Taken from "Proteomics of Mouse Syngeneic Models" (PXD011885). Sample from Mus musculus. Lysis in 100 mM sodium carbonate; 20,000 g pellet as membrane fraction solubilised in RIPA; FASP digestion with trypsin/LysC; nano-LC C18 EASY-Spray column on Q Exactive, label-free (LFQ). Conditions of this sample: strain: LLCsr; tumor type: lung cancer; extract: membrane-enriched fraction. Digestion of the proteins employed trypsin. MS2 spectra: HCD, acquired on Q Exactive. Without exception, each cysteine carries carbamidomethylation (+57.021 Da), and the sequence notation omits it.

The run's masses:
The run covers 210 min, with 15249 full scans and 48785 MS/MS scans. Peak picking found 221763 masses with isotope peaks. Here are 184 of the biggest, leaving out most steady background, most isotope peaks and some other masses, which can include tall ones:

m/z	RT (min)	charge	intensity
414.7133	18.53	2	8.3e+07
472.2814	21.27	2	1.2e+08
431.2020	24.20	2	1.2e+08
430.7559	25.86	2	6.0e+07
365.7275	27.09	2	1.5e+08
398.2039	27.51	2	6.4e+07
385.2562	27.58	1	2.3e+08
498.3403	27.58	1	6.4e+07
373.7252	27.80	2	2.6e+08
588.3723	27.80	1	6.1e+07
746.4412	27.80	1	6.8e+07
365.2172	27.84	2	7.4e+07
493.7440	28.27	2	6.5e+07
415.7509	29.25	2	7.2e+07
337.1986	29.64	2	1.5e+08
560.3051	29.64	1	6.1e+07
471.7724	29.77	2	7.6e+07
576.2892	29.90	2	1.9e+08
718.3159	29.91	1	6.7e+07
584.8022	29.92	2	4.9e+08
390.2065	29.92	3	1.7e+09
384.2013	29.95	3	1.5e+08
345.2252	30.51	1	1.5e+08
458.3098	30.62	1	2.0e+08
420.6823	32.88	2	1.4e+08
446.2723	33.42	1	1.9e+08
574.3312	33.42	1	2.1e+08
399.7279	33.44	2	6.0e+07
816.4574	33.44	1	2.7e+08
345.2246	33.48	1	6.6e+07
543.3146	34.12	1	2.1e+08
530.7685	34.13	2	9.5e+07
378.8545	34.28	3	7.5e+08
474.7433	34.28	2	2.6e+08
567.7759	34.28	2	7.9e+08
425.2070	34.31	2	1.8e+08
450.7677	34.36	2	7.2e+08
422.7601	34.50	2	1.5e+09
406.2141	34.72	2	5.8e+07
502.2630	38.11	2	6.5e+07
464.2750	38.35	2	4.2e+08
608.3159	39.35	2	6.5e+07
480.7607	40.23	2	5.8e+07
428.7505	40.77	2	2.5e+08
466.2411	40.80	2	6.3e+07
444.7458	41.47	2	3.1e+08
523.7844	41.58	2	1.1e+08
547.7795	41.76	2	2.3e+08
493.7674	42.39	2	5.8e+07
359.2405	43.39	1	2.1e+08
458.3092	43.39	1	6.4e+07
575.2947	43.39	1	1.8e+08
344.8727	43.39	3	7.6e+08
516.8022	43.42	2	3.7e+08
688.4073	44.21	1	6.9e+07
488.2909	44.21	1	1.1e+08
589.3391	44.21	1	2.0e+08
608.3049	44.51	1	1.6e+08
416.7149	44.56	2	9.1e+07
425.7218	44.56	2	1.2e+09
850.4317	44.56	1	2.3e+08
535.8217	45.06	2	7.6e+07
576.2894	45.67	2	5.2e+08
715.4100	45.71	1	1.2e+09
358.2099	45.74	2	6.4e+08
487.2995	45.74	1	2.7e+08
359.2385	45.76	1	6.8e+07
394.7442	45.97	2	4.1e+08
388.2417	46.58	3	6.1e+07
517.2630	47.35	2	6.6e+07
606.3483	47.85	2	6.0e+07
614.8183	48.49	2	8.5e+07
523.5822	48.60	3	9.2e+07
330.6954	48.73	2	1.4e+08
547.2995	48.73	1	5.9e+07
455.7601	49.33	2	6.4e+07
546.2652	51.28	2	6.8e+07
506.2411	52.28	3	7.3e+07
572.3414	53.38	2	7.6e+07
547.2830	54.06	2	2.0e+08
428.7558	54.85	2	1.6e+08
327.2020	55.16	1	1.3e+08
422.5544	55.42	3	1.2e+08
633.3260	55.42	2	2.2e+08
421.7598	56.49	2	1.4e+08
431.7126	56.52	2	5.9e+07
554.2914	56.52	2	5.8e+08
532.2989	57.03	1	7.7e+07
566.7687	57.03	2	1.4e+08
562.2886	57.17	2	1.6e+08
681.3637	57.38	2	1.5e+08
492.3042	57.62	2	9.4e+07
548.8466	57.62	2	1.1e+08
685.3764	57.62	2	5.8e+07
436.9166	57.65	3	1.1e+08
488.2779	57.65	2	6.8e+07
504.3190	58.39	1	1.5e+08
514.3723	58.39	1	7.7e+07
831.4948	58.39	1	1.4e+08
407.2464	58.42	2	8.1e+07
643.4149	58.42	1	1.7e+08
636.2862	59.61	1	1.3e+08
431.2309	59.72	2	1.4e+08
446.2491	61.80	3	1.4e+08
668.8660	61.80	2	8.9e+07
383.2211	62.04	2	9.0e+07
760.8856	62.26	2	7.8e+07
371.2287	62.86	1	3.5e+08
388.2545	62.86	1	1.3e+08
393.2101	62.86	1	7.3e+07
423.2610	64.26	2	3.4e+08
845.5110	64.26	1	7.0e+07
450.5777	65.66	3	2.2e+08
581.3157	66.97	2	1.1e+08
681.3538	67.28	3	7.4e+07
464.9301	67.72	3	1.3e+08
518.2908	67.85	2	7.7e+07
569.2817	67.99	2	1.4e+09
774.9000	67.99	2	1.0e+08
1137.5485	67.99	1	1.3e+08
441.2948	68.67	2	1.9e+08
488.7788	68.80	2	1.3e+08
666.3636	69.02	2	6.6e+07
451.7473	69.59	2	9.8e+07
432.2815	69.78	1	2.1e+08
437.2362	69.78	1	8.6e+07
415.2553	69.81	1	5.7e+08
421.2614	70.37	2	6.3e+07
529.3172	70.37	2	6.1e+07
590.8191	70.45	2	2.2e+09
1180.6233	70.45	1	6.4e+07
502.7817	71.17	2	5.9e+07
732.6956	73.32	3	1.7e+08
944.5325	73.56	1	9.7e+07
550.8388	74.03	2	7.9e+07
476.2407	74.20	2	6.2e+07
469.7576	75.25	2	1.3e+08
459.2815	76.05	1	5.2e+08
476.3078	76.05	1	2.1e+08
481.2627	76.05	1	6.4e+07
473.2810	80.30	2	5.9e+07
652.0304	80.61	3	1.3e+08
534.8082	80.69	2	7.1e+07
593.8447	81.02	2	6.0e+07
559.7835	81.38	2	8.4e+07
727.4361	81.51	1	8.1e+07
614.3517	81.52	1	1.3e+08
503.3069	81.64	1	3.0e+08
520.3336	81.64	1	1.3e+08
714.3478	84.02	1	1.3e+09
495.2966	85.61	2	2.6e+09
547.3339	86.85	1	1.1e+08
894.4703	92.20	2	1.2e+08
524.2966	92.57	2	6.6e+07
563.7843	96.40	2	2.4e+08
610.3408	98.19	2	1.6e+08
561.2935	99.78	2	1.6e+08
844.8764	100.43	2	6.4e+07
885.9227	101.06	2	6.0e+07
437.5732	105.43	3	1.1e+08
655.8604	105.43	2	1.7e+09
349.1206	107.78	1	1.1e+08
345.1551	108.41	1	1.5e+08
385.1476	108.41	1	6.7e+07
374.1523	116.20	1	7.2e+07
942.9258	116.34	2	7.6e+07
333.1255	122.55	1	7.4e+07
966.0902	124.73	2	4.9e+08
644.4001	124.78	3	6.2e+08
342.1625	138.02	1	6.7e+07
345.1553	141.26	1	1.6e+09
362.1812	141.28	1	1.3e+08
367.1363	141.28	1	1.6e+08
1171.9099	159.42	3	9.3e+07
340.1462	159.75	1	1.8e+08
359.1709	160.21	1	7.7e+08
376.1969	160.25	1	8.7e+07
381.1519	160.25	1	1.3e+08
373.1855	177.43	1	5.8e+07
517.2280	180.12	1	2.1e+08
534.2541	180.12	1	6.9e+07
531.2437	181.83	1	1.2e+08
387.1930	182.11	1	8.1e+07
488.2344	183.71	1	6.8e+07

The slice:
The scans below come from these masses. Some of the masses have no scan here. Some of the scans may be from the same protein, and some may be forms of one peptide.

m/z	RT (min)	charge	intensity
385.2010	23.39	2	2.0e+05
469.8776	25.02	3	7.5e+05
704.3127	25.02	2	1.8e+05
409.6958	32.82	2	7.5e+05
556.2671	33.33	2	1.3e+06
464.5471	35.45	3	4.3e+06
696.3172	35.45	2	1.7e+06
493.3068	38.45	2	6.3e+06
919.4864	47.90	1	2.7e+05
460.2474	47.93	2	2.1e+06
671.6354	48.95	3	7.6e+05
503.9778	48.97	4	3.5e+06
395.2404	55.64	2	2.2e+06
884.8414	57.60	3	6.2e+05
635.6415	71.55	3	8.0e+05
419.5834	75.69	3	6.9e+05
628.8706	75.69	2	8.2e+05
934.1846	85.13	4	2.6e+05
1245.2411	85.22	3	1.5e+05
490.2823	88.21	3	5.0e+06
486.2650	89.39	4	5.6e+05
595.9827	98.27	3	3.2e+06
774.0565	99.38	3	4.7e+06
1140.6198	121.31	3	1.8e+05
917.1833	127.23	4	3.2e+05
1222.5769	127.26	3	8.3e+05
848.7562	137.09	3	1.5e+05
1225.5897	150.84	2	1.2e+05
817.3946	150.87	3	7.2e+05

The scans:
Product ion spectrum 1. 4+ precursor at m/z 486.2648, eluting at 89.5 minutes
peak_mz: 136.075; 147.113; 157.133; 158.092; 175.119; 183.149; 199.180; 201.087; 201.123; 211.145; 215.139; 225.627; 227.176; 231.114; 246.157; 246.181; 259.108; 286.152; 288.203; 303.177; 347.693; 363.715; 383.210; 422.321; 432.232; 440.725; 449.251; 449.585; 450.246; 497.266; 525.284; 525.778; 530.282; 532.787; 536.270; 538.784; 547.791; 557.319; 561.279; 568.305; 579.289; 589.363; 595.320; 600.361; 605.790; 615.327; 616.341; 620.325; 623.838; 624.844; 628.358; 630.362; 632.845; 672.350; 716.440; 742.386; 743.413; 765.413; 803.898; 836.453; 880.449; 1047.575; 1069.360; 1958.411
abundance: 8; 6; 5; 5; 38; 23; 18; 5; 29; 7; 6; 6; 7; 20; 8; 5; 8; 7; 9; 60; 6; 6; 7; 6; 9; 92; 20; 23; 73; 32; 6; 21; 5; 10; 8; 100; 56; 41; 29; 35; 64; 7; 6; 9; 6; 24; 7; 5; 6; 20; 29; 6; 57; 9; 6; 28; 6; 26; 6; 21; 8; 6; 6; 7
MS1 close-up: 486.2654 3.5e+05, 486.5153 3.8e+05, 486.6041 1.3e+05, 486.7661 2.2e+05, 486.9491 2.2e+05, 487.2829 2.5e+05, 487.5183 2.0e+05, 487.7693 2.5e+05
Putative peptide: RFQPVHDLTIGVEFGAR (very strong, 99%)
Assignments: 158.092: y1-NH3, 175.119: y1, 215.139: int LT, 225.627: y4++, 246.157: y2, 286.152: y3-NH3, 303.177: y3, 383.210: b6++, 432.232: b3, 440.725: b7++, 450.246: y4, 497.266: b8++, 538.784: b9-H2O++, 547.791: b9++, 561.279: y5-H2O, 579.289: y5, 595.320: b10-H2O++, 600.361: a5, 623.838: b11-H2O++, 628.358: b5, 632.845: b11++, 765.413: b6, 880.449: b7

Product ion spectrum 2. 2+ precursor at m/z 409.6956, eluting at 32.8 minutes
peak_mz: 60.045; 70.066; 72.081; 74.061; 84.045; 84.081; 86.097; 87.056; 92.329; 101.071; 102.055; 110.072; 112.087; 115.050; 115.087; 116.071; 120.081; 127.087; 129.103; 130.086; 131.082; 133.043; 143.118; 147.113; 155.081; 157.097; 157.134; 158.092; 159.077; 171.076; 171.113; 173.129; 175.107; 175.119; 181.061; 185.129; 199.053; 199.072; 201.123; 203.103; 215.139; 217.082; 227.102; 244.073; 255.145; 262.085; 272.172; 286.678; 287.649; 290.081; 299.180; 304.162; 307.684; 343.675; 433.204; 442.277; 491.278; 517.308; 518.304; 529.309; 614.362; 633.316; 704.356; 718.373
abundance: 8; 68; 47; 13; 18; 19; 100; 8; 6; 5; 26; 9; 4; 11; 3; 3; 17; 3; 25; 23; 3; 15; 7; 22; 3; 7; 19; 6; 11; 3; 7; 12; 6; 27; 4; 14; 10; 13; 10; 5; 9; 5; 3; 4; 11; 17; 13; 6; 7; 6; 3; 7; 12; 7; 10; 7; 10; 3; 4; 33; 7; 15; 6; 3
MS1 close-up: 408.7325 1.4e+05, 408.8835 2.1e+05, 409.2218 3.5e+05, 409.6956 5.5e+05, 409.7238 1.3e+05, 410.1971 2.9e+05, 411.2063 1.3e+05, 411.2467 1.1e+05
Putative peptide: CESGLPR (strong, 95%)
Assignments: 60.045: immonium S, 70.066: immonium P, 84.045: immonium E-H2O, 86.097: immonium L/I, 102.055: immonium E, 112.087: immonium R-NH3, 133.043: a1, 158.092: y1-NH3, 175.119: y1, 255.145: y2-NH3, 262.085: a2, 272.172: y2, 290.081: b2, 442.277: y4, 529.309: y5

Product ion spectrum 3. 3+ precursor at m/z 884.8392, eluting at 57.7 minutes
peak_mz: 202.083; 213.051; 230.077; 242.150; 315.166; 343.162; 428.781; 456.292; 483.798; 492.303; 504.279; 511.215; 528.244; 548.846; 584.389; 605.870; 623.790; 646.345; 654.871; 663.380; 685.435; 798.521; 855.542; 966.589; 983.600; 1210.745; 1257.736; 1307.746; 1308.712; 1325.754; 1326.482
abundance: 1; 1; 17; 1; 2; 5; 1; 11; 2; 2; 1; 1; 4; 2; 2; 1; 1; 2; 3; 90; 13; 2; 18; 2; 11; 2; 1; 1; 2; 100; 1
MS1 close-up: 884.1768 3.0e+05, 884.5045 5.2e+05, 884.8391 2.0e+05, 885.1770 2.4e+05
Putative peptide: unidentified

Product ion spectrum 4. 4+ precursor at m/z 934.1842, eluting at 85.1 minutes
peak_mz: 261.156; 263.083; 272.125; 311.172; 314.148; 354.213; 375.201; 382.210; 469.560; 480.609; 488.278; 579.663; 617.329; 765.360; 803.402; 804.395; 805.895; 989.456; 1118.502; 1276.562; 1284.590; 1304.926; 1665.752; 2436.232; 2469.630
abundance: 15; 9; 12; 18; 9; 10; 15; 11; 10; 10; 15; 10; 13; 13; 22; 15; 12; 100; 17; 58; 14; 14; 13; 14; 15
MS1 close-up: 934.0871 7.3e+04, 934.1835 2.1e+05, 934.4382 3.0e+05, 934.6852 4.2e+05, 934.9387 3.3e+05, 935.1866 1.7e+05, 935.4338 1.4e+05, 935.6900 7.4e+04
Putative peptide: AEAFFQAGEGRDEQGAQGQPGVGAVGTEGEGEELNGGK (strong, 90%)
Assignments: 261.156: y3, 272.125: b3, 311.172: int PGVG, 314.148: int QGQ, 375.201: y4, 382.210: int QPGV, 488.278: y5, 617.329: y6, 765.360: b7, 803.402: y8, 989.456: y10, 1118.502: y11, 1276.562: y13

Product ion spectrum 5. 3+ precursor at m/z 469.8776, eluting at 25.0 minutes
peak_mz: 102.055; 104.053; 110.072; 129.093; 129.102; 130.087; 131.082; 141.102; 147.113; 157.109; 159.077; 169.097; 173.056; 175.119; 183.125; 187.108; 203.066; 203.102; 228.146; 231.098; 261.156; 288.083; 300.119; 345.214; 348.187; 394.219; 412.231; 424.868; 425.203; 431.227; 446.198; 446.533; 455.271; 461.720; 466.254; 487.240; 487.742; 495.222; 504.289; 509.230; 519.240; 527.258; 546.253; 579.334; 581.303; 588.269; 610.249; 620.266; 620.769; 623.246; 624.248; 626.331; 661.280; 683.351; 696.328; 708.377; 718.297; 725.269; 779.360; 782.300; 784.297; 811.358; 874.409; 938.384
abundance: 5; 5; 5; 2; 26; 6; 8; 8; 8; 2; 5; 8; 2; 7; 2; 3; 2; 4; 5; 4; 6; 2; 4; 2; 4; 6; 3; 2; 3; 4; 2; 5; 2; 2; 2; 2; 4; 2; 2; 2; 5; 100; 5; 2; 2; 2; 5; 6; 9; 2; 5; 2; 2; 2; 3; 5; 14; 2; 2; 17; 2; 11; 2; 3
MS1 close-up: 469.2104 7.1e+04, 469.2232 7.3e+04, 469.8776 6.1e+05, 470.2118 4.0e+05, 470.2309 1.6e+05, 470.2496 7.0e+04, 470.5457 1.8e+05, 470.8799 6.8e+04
Putative peptide: RAPSDVGDDM(ox)SNK (very strong, 99%)
Assignments: 104.053: immonium M, 129.102: y1-H2O, 130.087: y1-NH3, 131.082: y2++, 141.102: int AP-CO, 147.113: y1, 169.097: int AP, 173.056: int GD, 203.066: int SD, 228.146: b2, 261.156: y2, 288.083: int GDD, 300.119: int PSD, 348.187: y3, 394.219: b4-H2O, 412.231: b4, 431.227: y4-CH4SO, 495.222: y4, 527.258: b5, 546.253: y5-CH4SO, 610.249: y5, 626.331: b6, 661.280: y6-CH4SO, 683.351: b7, 718.297: y7-CH4SO, 782.300: y7

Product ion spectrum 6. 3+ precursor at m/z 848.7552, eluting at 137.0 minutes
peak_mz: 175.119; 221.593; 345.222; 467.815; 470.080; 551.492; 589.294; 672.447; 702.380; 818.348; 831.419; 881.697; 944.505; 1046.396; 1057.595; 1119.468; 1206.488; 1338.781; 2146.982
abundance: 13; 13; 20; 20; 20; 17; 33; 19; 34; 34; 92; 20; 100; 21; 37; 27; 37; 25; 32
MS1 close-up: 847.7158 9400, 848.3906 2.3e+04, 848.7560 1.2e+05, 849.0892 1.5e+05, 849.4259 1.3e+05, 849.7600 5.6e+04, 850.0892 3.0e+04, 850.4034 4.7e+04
Putative peptide: RDTMADGAWDSPALLLELEDAVR (strong, 90%)
Assignments: 175.119: y1, 345.222: y3, 589.294: y5, 702.380: y6, 818.348: b8, 831.419: y7, 944.505: y8, 1057.595: y9, 1119.468: b10, 1206.488: b11, 1338.781: y12

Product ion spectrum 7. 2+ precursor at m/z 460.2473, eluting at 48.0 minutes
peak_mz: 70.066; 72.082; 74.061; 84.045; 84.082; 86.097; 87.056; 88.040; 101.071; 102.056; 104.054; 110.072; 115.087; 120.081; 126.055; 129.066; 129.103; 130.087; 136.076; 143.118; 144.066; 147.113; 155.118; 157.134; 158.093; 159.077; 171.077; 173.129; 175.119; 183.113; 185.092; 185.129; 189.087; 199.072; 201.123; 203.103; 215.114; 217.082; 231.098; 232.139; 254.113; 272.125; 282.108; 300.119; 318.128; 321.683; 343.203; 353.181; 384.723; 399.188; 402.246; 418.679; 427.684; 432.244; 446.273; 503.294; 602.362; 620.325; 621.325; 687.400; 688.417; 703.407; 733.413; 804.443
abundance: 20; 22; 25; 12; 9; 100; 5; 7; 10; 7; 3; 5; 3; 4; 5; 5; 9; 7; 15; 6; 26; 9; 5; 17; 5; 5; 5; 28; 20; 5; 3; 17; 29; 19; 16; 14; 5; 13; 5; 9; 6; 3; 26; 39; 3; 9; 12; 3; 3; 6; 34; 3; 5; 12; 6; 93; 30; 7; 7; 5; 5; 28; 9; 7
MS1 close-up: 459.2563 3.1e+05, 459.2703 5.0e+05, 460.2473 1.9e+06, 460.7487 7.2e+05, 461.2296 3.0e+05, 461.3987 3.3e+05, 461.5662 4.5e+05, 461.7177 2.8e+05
Putative peptide: DTTVTGLGR (very strong, 99%)
Assignments: 72.082: immonium V, 74.061: immonium T, 86.097: immonium L/I, 88.040: a1, 158.093: y1-NH3, 159.077: int TG, 173.129: int TV-CO, 175.119: y1, 183.113: int TV-H2O, 185.092: int TT-H2O, 189.087: a2, 199.072: b2-H2O, 201.123: int TV, 203.103: int TT, 215.114: y2-NH3, 217.082: b2, 232.139: y2, 300.119: b3-H2O, 318.128: b3, 343.203: y7-H2O++, 399.188: b4-H2O, 402.246: y4, 503.294: y5, 602.362: y6, 703.407: y7

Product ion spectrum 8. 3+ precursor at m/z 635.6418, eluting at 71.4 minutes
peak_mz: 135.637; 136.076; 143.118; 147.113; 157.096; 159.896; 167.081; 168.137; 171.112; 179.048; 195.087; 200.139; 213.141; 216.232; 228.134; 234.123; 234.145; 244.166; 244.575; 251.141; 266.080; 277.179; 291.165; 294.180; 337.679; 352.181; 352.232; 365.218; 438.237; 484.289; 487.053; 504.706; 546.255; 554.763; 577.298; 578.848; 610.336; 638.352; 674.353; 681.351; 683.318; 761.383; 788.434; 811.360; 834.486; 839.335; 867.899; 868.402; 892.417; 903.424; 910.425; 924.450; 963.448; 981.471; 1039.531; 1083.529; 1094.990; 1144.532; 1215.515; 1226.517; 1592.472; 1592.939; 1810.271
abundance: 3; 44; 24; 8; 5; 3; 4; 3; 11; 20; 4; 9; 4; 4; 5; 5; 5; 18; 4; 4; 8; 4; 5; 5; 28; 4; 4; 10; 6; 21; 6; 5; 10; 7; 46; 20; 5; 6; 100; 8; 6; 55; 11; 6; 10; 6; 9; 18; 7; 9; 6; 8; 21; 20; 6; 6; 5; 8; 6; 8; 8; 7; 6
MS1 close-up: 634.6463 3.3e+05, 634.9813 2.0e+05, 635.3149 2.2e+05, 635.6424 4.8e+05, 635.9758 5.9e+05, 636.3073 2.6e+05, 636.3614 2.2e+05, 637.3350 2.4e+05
Putative peptide: VAELEHGSSAYSPPDAFK (very strong, 98%)
Assignments: 136.076: immonium Y, 143.118: a2, 147.113: y1, 171.112: b2, 195.087: int HG, 294.180: y2, 337.679: y6++, 365.218: y3, 577.298: y5, 674.353: y6, 761.383: y7, 867.899: y16++, 868.402: y16++ isotope, 892.417: b9-H2O, 903.424: y17++, 910.425: b9, 924.450: y8, 963.448: b10-H2O, 981.471: b10, 1144.532: b11

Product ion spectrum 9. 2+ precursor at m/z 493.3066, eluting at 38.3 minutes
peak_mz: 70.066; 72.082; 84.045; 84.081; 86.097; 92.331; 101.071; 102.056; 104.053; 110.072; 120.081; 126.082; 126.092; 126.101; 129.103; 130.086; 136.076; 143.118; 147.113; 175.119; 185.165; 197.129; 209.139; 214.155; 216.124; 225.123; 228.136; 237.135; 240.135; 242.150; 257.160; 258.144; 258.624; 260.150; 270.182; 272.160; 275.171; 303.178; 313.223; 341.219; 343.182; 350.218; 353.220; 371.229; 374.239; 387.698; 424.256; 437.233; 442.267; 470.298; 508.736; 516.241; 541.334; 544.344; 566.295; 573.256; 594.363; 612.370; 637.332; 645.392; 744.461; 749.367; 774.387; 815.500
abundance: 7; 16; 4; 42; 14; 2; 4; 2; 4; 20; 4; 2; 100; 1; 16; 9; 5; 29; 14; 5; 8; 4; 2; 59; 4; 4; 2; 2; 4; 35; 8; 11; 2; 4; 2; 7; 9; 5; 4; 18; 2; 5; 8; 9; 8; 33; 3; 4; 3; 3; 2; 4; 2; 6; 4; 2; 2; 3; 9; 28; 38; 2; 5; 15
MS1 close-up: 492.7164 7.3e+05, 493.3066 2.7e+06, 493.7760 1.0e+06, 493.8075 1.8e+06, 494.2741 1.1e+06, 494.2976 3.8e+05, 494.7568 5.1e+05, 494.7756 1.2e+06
Putative peptide: LQVVTAVQK (weak, 45%); LQVVTAQVK (very weak, 25%); something unlisted (very weak, 30%)
Assignments (first sequence): 72.082: immonium V, 84.045: immonium Q-NH3, 84.081: immonium K-NH3, 86.097: immonium L/I, 101.071: immonium Q, 129.103: y1-H2O, 130.086: y1-NH3, 147.113: y1, 214.155: a2, 225.123: b2-NH3, 242.150: b2, 257.160: y2-H2O, 258.144: y2-NH3, 272.160: int VTA, 275.171: y2, 313.223: a3, 341.219: b3, 371.229: int VVTA, 374.239: y3, 541.334: b5, 594.363: b6-H2O, 612.370: b6, 645.392: y6, 744.461: y7

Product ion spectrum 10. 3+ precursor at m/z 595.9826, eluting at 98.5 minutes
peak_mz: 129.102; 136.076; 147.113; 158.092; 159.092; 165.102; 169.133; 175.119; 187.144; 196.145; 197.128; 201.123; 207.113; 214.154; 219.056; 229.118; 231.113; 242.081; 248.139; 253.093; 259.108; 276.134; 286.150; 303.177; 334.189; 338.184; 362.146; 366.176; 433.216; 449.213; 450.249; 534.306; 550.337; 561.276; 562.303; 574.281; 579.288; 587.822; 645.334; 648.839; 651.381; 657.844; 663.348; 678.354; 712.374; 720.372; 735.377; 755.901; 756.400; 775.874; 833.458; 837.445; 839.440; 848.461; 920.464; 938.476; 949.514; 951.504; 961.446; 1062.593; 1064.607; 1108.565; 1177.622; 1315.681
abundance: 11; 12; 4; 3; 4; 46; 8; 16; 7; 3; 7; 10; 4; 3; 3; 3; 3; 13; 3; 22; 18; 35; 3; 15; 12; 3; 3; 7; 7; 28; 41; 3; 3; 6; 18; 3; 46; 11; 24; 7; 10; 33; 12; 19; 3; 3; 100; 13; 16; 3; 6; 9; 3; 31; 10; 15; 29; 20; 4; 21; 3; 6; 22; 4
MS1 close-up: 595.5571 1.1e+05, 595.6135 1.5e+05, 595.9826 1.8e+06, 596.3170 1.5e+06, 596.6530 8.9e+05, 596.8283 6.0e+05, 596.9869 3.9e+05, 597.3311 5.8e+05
Against scan 1, the neutral mass is about 156.10 Da lighter. Shared peaks include scan 1's y1, y3, y4 and y5. Shifted by that mass: that scan's b3 to 276.134 (b2 here).
Putative peptide: FQPVHDLTIGVEFGAR (very strong, 99%)
Assignments: 158.092: y1-NH3, 169.133: int PV-CO, 175.119: y1, 197.128: int PV, 201.123: int DL-CO, 229.118: int DL, 248.139: a2, 253.093: int HD, 259.108: b2-NH3, 276.134: b2, 286.150: y3-NH3, 303.177: y3, 334.189: int PVH, 366.176: int HDL, 433.216: y4-NH3, 449.213: int PVHD, 450.249: y4, 561.276: y5-H2O, 579.288: y5, 648.839: y12-H2O++, 657.844: y12++, 663.348: int PVHDLT, 678.354: y6, 735.377: y7, 755.901: y14++, 756.400: y14++ isotope, 848.461: y8, 920.464: b8-H2O, 938.476: b8, 949.514: y9, 1062.593: y10, 1108.565: b10, 1177.622: y11

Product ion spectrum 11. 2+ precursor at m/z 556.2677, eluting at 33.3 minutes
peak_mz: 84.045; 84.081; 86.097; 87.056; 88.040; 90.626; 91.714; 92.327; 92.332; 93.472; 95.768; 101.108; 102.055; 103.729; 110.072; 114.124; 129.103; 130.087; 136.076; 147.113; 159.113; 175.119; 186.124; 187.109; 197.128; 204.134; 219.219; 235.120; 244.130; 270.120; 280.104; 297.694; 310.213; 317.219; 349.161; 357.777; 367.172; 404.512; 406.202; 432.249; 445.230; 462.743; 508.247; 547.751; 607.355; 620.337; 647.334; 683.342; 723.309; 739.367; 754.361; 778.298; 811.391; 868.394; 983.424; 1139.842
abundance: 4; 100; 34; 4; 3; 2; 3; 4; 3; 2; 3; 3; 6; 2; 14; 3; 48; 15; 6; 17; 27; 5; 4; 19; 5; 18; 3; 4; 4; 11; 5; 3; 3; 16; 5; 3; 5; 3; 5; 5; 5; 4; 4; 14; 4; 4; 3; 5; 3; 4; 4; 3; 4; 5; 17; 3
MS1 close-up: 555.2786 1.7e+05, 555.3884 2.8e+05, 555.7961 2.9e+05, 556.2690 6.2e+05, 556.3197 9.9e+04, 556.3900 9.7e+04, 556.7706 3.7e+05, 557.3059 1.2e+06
Putative peptide: KDEGSYDLGK (very strong, 99%)
Assignments: 84.045: immonium E-H2O, 84.081: immonium K-NH3, 86.097: immonium L/I, 88.040: immonium D, 101.108: a1, 102.055: immonium E, 129.103: y1-H2O, 130.087: y1-NH3, 136.076: immonium Y, 147.113: y1, 186.124: y2-H2O, 187.109: y2-NH3, 204.134: y2, 244.130: b2, 317.219: y3, 432.249: y4, 547.751: p-NH3++, 739.367: y7, 778.298: b7-NH3, 868.394: y8, 983.424: y9

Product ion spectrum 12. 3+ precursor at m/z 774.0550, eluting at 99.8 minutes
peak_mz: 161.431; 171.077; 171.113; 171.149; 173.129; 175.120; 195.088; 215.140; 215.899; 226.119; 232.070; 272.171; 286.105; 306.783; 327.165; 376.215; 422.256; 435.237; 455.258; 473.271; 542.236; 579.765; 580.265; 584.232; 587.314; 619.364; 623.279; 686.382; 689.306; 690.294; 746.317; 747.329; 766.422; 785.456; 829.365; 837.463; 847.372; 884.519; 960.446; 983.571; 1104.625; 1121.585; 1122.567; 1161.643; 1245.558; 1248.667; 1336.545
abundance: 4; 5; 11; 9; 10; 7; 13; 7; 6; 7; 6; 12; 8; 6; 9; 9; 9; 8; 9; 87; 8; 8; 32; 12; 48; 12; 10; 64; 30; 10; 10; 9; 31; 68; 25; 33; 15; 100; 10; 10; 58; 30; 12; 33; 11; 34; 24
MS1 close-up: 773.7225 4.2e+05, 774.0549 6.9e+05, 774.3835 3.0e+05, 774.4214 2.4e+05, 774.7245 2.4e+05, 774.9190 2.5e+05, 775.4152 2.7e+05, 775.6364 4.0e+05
Putative peptide: no reliable match
A peptide near this m/z would explain some peaks: GHFEAFGTLTDCVVVVNPQTK, 3+, precursor 773.72. Ions: 195.088: b2, 473.271: y4, 542.236: b5, 587.314: y5, 686.382: y6, 689.306: b6, 785.456: y7, 847.372: b8, 884.519: y8

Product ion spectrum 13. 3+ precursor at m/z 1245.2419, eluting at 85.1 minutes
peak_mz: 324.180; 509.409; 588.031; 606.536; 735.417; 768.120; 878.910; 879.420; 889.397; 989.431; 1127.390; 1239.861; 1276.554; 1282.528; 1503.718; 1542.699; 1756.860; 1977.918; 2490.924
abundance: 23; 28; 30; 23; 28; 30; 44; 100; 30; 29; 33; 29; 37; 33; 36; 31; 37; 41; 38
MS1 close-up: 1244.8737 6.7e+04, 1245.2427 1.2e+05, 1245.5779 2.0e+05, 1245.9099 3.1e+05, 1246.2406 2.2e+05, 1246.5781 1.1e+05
Putative peptide: AEAFFQAGEGRDEQGAQGQPGVGAVGTEGEGEELNGGK (weak, 60%); something unlisted (weak, 40%)
Assignments: 878.910: y19++, 989.431: b19++, 1276.554: y13, 1503.718: y16, 1756.860: y19

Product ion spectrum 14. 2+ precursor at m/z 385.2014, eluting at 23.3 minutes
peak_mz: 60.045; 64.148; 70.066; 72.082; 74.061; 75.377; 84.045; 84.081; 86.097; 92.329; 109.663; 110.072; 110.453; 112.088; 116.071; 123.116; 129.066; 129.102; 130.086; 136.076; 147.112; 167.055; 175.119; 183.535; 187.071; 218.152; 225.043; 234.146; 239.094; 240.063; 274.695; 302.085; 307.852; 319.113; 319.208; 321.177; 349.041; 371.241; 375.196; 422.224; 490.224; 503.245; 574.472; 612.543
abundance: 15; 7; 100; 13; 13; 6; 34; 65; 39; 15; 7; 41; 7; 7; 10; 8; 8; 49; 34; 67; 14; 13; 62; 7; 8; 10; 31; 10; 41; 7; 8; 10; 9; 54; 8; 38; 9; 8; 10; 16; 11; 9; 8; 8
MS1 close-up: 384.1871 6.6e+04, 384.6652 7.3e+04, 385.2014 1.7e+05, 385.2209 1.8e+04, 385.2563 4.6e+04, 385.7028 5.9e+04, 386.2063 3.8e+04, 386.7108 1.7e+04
Putative peptide: no reliable match

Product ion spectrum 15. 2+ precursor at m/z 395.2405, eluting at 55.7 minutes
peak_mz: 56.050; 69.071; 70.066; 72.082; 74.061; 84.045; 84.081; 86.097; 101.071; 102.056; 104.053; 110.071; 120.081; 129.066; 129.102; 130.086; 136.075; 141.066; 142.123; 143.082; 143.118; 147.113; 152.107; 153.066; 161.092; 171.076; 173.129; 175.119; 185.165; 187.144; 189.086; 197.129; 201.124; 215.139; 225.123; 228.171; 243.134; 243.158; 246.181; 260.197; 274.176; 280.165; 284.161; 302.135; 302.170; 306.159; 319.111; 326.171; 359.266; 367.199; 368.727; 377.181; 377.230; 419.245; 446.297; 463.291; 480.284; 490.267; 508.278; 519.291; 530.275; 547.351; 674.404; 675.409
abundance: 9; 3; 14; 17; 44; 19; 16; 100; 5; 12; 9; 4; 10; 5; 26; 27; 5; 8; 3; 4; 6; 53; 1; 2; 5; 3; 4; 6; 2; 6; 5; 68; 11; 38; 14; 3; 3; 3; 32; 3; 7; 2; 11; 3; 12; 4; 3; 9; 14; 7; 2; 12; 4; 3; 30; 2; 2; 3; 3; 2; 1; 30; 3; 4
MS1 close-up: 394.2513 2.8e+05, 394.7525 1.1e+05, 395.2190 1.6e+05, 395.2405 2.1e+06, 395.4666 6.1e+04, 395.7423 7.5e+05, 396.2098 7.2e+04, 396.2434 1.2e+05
Putative peptide: ELTSLVK (moderate, 80%); something unlisted (very weak, 20%)
Assignments: 72.082: immonium V, 74.061: immonium T, 84.045: immonium E-H2O, 84.081: immonium K-NH3, 86.097: immonium L/I, 102.056: a1, 129.102: y1-H2O, 130.086: y1-NH3, 147.113: y1, 161.092: int TS-CO, 171.076: int TS-H2O, 173.129: int SL-CO, 189.086: int TS, 201.124: int SL, 215.139: a2, 225.123: b2-H2O, 228.171: y2-H2O, 243.134: b2, 246.181: y2, 274.176: y5++, 284.161: int LTS-H2O, 302.170: int LTS, 326.171: b3-H2O, 359.266: y3, 446.297: y4, 547.351: y5

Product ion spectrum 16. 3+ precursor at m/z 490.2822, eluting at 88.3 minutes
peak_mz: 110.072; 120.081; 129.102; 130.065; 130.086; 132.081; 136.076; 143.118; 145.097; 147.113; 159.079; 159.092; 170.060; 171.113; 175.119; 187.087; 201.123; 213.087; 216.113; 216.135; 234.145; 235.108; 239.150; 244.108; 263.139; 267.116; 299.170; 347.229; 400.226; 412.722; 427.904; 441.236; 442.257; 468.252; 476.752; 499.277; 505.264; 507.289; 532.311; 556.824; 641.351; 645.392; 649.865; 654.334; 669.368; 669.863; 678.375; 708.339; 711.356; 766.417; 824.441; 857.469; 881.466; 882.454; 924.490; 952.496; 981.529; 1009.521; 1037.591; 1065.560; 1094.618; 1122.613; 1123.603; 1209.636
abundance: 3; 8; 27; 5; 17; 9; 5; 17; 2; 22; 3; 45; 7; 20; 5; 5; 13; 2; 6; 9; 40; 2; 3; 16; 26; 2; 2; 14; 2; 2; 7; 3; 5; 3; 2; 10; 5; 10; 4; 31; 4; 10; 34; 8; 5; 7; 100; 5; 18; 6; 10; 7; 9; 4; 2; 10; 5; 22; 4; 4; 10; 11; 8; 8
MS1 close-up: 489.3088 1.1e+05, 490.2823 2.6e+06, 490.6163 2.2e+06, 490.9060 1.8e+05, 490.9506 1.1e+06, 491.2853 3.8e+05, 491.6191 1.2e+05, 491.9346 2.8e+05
Putative peptide: LGWVRPDLGQLSK (very strong, 99%)
Assignments: 129.102: y1-H2O, 130.086: y1-NH3, 143.118: a2, 147.113: y1, 159.092: immonium W, 171.113: b2, 201.123: int LS, 213.087: int PD, 216.113: int GW-CO, 216.135: y2-H2O, 234.145: y2, 244.108: int GW, 299.170: int LGQ, 347.229: y3, 412.722: b7++, 442.257: int WVR, 468.252: int VRPD, 499.277: int GWVR, 507.289: y9++, 532.311: y5, 556.824: y10++, 641.351: y11-NH3++, 645.392: y6, 649.865: y11++, 669.368: y12-H2O++, 669.863: y12-NH3++, 678.375: y12++, 824.441: b7, 857.469: y8, 1122.613: b10

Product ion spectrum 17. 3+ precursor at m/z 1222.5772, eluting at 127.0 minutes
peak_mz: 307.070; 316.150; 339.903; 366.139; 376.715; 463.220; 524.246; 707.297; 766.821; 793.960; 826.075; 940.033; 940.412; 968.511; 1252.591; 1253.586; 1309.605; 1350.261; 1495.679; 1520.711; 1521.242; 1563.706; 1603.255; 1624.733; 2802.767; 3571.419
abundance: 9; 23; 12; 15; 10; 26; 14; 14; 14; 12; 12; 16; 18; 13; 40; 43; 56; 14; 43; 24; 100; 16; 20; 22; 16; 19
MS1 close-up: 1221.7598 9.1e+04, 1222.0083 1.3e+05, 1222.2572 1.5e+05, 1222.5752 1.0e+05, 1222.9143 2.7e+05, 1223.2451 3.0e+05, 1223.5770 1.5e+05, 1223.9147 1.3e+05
Putative peptide: SEVFYPGETVVHGPGEATALEWGPNTWMVEYGR (strong, 90%)
Assignments: 316.150: b3, 463.220: b4, 524.246: y4, 1252.591: y10, 1253.586: y10 isotope, 1309.605: y11, 1495.679: y12, 1520.711: y28++, 1624.733: y13

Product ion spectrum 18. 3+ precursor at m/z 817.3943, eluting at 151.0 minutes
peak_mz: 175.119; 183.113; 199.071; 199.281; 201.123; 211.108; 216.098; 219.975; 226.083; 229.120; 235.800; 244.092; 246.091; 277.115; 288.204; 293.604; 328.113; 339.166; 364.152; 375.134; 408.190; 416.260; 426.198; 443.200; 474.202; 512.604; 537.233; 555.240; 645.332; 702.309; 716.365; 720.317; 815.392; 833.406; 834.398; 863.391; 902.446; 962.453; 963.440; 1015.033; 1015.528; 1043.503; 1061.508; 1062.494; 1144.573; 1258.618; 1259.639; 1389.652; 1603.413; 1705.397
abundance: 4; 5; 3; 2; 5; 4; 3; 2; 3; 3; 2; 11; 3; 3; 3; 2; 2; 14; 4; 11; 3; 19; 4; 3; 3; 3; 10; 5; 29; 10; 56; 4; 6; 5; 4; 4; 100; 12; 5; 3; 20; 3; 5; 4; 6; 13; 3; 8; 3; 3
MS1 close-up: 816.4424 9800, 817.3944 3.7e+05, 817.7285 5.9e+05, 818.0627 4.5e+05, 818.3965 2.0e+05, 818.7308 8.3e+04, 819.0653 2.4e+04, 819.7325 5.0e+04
Putative peptide: EVQSEFIEVMNEIWANDQIR (very strong, 99%)
Assignments: 175.119: y1, 201.123: a2, 211.108: b2-H2O, 216.098: int QS, 226.083: int NE-H2O, 229.120: b2, 244.092: int NE, 246.091: int MN, 277.115: int EF, 288.204: y2, 339.166: b3-H2O, 364.152: int SEF, 375.134: int MNE, 416.260: y3, 426.198: b4-H2O, 474.202: int EVMN, 555.240: b5-H2O, 645.332: y5, 702.309: b6-H2O, 716.365: y6, 720.317: b6, 815.392: b7-H2O, 833.406: b7, 902.446: y7, 962.453: b8, 1015.528: y8, 1043.503: b9-H2O, 1061.508: b9, 1144.573: y9, 1258.618: y10, 1389.652: y11

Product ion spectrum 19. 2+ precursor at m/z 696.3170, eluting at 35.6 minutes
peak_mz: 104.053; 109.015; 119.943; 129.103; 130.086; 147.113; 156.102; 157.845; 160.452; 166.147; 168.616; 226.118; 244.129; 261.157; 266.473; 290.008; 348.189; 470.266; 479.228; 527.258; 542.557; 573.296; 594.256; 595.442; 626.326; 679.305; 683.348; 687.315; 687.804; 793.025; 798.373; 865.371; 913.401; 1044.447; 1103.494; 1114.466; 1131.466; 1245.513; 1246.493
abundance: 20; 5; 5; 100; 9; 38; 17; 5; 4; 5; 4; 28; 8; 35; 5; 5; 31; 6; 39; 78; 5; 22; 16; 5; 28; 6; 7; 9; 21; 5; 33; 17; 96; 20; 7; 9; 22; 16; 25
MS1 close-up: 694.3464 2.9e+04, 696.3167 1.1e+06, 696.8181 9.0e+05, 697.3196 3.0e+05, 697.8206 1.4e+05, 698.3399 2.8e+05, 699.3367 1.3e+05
Relative to scan 5, this peptide measures about 15.99 Da lighter. Shared peaks include scan 5's b5, b6, b7, y1, y2 and y3. Moved by the same mass: scan 5's y4 to 479.228, y5 to 594.256.
Putative peptide: RAPSDVGDDMSNK (very strong, 99%)
Assignments: 104.053: immonium M, 129.103: y1-H2O, 130.086: y1-NH3, 147.113: y1, 244.129: y2-NH3, 261.157: y2, 348.189: y3, 479.228: y4, 527.258: b5, 594.256: y5, 626.326: b6, 683.348: b7, 687.315: p-H2O++, 687.804: p-NH3++, 798.373: b8, 865.371: y8, 913.401: b9, 1044.447: b10, 1131.466: b11, 1245.513: b12

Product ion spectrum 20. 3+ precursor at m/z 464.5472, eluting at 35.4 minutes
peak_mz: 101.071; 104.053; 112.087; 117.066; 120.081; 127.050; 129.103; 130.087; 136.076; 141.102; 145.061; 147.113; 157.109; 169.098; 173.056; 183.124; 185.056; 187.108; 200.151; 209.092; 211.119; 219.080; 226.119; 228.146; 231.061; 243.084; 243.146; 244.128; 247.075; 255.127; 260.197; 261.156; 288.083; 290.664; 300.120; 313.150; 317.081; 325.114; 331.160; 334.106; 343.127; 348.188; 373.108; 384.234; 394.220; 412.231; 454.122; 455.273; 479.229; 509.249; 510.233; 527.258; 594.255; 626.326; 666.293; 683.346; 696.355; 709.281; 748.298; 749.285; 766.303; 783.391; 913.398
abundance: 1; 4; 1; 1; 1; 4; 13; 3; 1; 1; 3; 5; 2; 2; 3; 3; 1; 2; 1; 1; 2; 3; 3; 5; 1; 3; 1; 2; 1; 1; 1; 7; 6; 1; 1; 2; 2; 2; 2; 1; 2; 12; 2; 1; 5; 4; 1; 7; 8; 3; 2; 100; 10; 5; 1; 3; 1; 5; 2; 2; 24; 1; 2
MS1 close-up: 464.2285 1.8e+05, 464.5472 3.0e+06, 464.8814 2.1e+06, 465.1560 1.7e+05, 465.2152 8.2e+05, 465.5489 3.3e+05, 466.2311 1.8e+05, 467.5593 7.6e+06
Same neutral mass as scan 19, at another charge and at about the same time. Shared peaks include that scan's b6, b7, b9, y1, y2, y3, y4 and y5.
Putative peptide: RAPSDVGDDMSNK (very strong, 99%)
Assignments: 104.053: immonium M, 112.087: immonium R-NH3, 129.103: y1-H2O, 130.087: y1-NH3, 141.102: int AP-CO, 145.061: int GD-CO, 147.113: y1, 169.098: int AP, 173.056: int GD, 200.151: a2, 211.119: b2-NH3, 219.080: int MS, 228.146: b2, 231.061: int DD, 243.146: y2-H2O, 244.128: y2-NH3, 247.075: int DM, 255.127: b5-H2O++, 261.156: y2, 288.083: int GDD, 300.120: int PSD, 331.160: y3-NH3, 334.106: int DMS, 348.188: y3, 384.234: a4, 394.220: b4-H2O, 412.231: b4, 479.229: y4, 509.249: b5-H2O, 510.233: b5-NH3, 527.258: b5, 594.255: y5, 626.326: b6, 683.346: b7, 709.281: y6, 748.298: y7-H2O, 749.285: y7-NH3, 766.303: y7, 913.398: b9

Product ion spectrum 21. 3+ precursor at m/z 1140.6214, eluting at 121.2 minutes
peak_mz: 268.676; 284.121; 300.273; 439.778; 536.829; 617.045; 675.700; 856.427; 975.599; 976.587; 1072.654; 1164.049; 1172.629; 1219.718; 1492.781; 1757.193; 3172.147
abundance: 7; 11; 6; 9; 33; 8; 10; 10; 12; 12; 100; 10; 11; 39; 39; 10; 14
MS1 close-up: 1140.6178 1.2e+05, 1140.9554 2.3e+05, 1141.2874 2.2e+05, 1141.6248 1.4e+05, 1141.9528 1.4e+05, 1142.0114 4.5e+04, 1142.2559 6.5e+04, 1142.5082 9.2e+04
Putative peptide: SLSALHSAGGSAGPSVLPGEPAASVFPPPPVPLLSR (weak, 60%); something unlisted (weak, 40%)
Assignments: 439.778: y8++, 536.829: y10++, 975.599: y9, 1072.654: y10, 1219.718: y11, 1492.781: b17

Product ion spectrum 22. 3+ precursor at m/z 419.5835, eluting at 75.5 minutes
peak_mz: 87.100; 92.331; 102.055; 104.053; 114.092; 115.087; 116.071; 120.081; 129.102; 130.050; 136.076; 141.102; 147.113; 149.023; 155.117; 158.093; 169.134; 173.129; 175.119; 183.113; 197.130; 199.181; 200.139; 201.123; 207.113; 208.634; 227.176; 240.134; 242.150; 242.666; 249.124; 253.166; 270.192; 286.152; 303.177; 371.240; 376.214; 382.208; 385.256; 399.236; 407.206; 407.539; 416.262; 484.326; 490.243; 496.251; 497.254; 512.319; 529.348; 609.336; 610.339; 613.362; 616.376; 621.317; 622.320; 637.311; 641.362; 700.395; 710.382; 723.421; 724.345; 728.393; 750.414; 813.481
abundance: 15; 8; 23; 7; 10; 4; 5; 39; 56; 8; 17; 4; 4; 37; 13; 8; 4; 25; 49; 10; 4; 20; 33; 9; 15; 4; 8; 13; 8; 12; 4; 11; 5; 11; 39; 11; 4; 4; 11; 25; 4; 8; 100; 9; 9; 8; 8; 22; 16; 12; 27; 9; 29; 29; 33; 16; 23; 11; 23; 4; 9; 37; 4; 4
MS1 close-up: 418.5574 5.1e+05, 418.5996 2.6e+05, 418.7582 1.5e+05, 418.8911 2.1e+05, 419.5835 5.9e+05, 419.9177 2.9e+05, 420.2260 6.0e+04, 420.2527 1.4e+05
Putative peptide: LRELESILQR (very strong, 99%)
Assignments: 102.055: immonium E, 158.093: y1-NH3, 175.119: y1, 208.634: y3++, 253.166: b2-NH3, 270.192: b2, 286.152: y2-NH3, 303.177: y2, 371.240: a3, 382.208: b3-NH3, 399.236: b3, 416.262: y3, 484.326: a4, 512.319: b4, 529.348: y4, 613.362: a5, 616.376: y5, 641.362: b5, 700.395: a6, 710.382: b6-H2O, 728.393: b6

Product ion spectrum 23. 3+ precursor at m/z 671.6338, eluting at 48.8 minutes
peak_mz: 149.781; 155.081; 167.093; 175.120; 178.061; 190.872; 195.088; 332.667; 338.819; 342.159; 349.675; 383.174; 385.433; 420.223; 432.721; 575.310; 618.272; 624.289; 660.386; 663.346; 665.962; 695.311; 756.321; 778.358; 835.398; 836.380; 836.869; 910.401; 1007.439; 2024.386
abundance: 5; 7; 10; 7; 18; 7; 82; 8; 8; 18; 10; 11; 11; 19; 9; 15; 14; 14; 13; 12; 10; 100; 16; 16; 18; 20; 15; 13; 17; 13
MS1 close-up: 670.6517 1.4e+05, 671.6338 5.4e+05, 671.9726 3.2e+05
Putative peptide: GHFGPGAPGPMGDGDKDSGTR (very strong, 99%)
Assignments: 155.081: int GP, 167.093: a2, 175.120: y1, 195.088: b2, 342.159: b3, 383.174: int PGPM, 420.223: y4, 618.272: b14++, 624.289: b7, 663.346: y6, 665.962: p-NH3+++, 695.311: y14++, 778.358: b9, 835.398: y8, 836.380: y18++, 1007.439: y10

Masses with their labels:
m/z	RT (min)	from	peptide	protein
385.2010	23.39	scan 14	not assigned	-
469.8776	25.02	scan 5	RAPSDVGDDM(ox)SNK	Sdc4
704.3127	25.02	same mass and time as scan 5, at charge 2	RAPSDVGDDM(ox)SNK	Sdc4
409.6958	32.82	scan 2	CESGLPR	Nptxr
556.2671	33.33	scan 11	KDEGSYDLGK	Sdc4
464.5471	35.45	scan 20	RAPSDVGDDMSNK	Sdc4
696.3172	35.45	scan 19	RAPSDVGDDMSNK	Sdc4
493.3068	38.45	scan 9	LQVVTAVQK (only a guess)	-
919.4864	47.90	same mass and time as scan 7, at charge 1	DTTVTGLGR	Hadha
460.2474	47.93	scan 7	DTTVTGLGR	Hadha
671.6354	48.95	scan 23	GHFGPGAPGPMGDGDKDSGTR	Rhox5
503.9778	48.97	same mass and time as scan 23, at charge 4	GHFGPGAPGPMGDGDKDSGTR	Rhox5
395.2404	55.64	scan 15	ELTSLVK (uncertain)	Sap18, if the peptide is right
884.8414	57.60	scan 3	not assigned	-
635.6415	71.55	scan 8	VAELEHGSSAYSPPDAFK	Nptxr
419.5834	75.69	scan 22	LRELESILQR	Rhox5
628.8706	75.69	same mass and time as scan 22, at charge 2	LRELESILQR	Rhox5
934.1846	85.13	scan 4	AEAFFQAGEGRDEQGAQGQPGVGAVGTEGEGEELNGGK	Rhox5
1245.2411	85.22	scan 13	AEAFFQAGEGRDEQGAQGQPGVGAVGTEGEGEELNGGK (uncertain)	Rhox5, if the peptide is right
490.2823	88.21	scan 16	LGWVRPDLGQLSK	Ndufa8
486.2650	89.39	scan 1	RFQPVHDLTIGVEFGAR	Rab2a (or a close relative)
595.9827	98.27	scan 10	FQPVHDLTIGVEFGAR	Rab2a (or a close relative)
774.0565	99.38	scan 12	not assigned	-
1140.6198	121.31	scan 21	SLSALHSAGGSAGPSVLPGEPAASVFPPPPVPLLSR (uncertain)	Nptxr, if the peptide is right
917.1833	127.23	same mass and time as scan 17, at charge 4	SEVFYPGETVVHGPGEATALEWGPNTWMVEYGR	Sigmar1
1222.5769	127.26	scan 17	SEVFYPGETVVHGPGEATALEWGPNTWMVEYGR	Sigmar1
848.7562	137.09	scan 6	RDTMADGAWDSPALLLELEDAVR	Nptxr
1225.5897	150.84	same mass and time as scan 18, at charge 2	EVQSEFIEVMNEIWANDQIR	Hadha
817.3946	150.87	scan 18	EVQSEFIEVMNEIWANDQIR	Hadha

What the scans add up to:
- Scans 1 and 10: 2 peptides of Ras-related protein Rab-2A (Rab2a, P53994). These scans cover residues 30-46 of its 212 residues. Each could also come from a close relative.
- Scans 2, 6 and 8: 3 peptides of Neuronal pentraxin receptor (Nptxr, Q99J85). These scans cover residues 156-162, 171-193 and 271-288 of its 493 residues. Scan 21 may belong here too.
- Scans 4, 22 and 23: 3 peptides of Homeobox protein Rhox5 (Rhox5, P52651). These scans cover residues 30-88 and 129-138 of its 210 residues. Scan 13 may belong here too.
- Scans 5, 11, 19 and 20: 2 peptides of Syndecan-4 (Sdc4, O35988). These scans cover residues 116-128 and 175-184 of its 198 residues.
- Scans 7 and 18: 2 peptides of Trifunctional enzyme subunit alpha, mitochondrial (Hadha, Q8BMS1). These scans cover residues 67-86 and 391-399 of its 763 residues.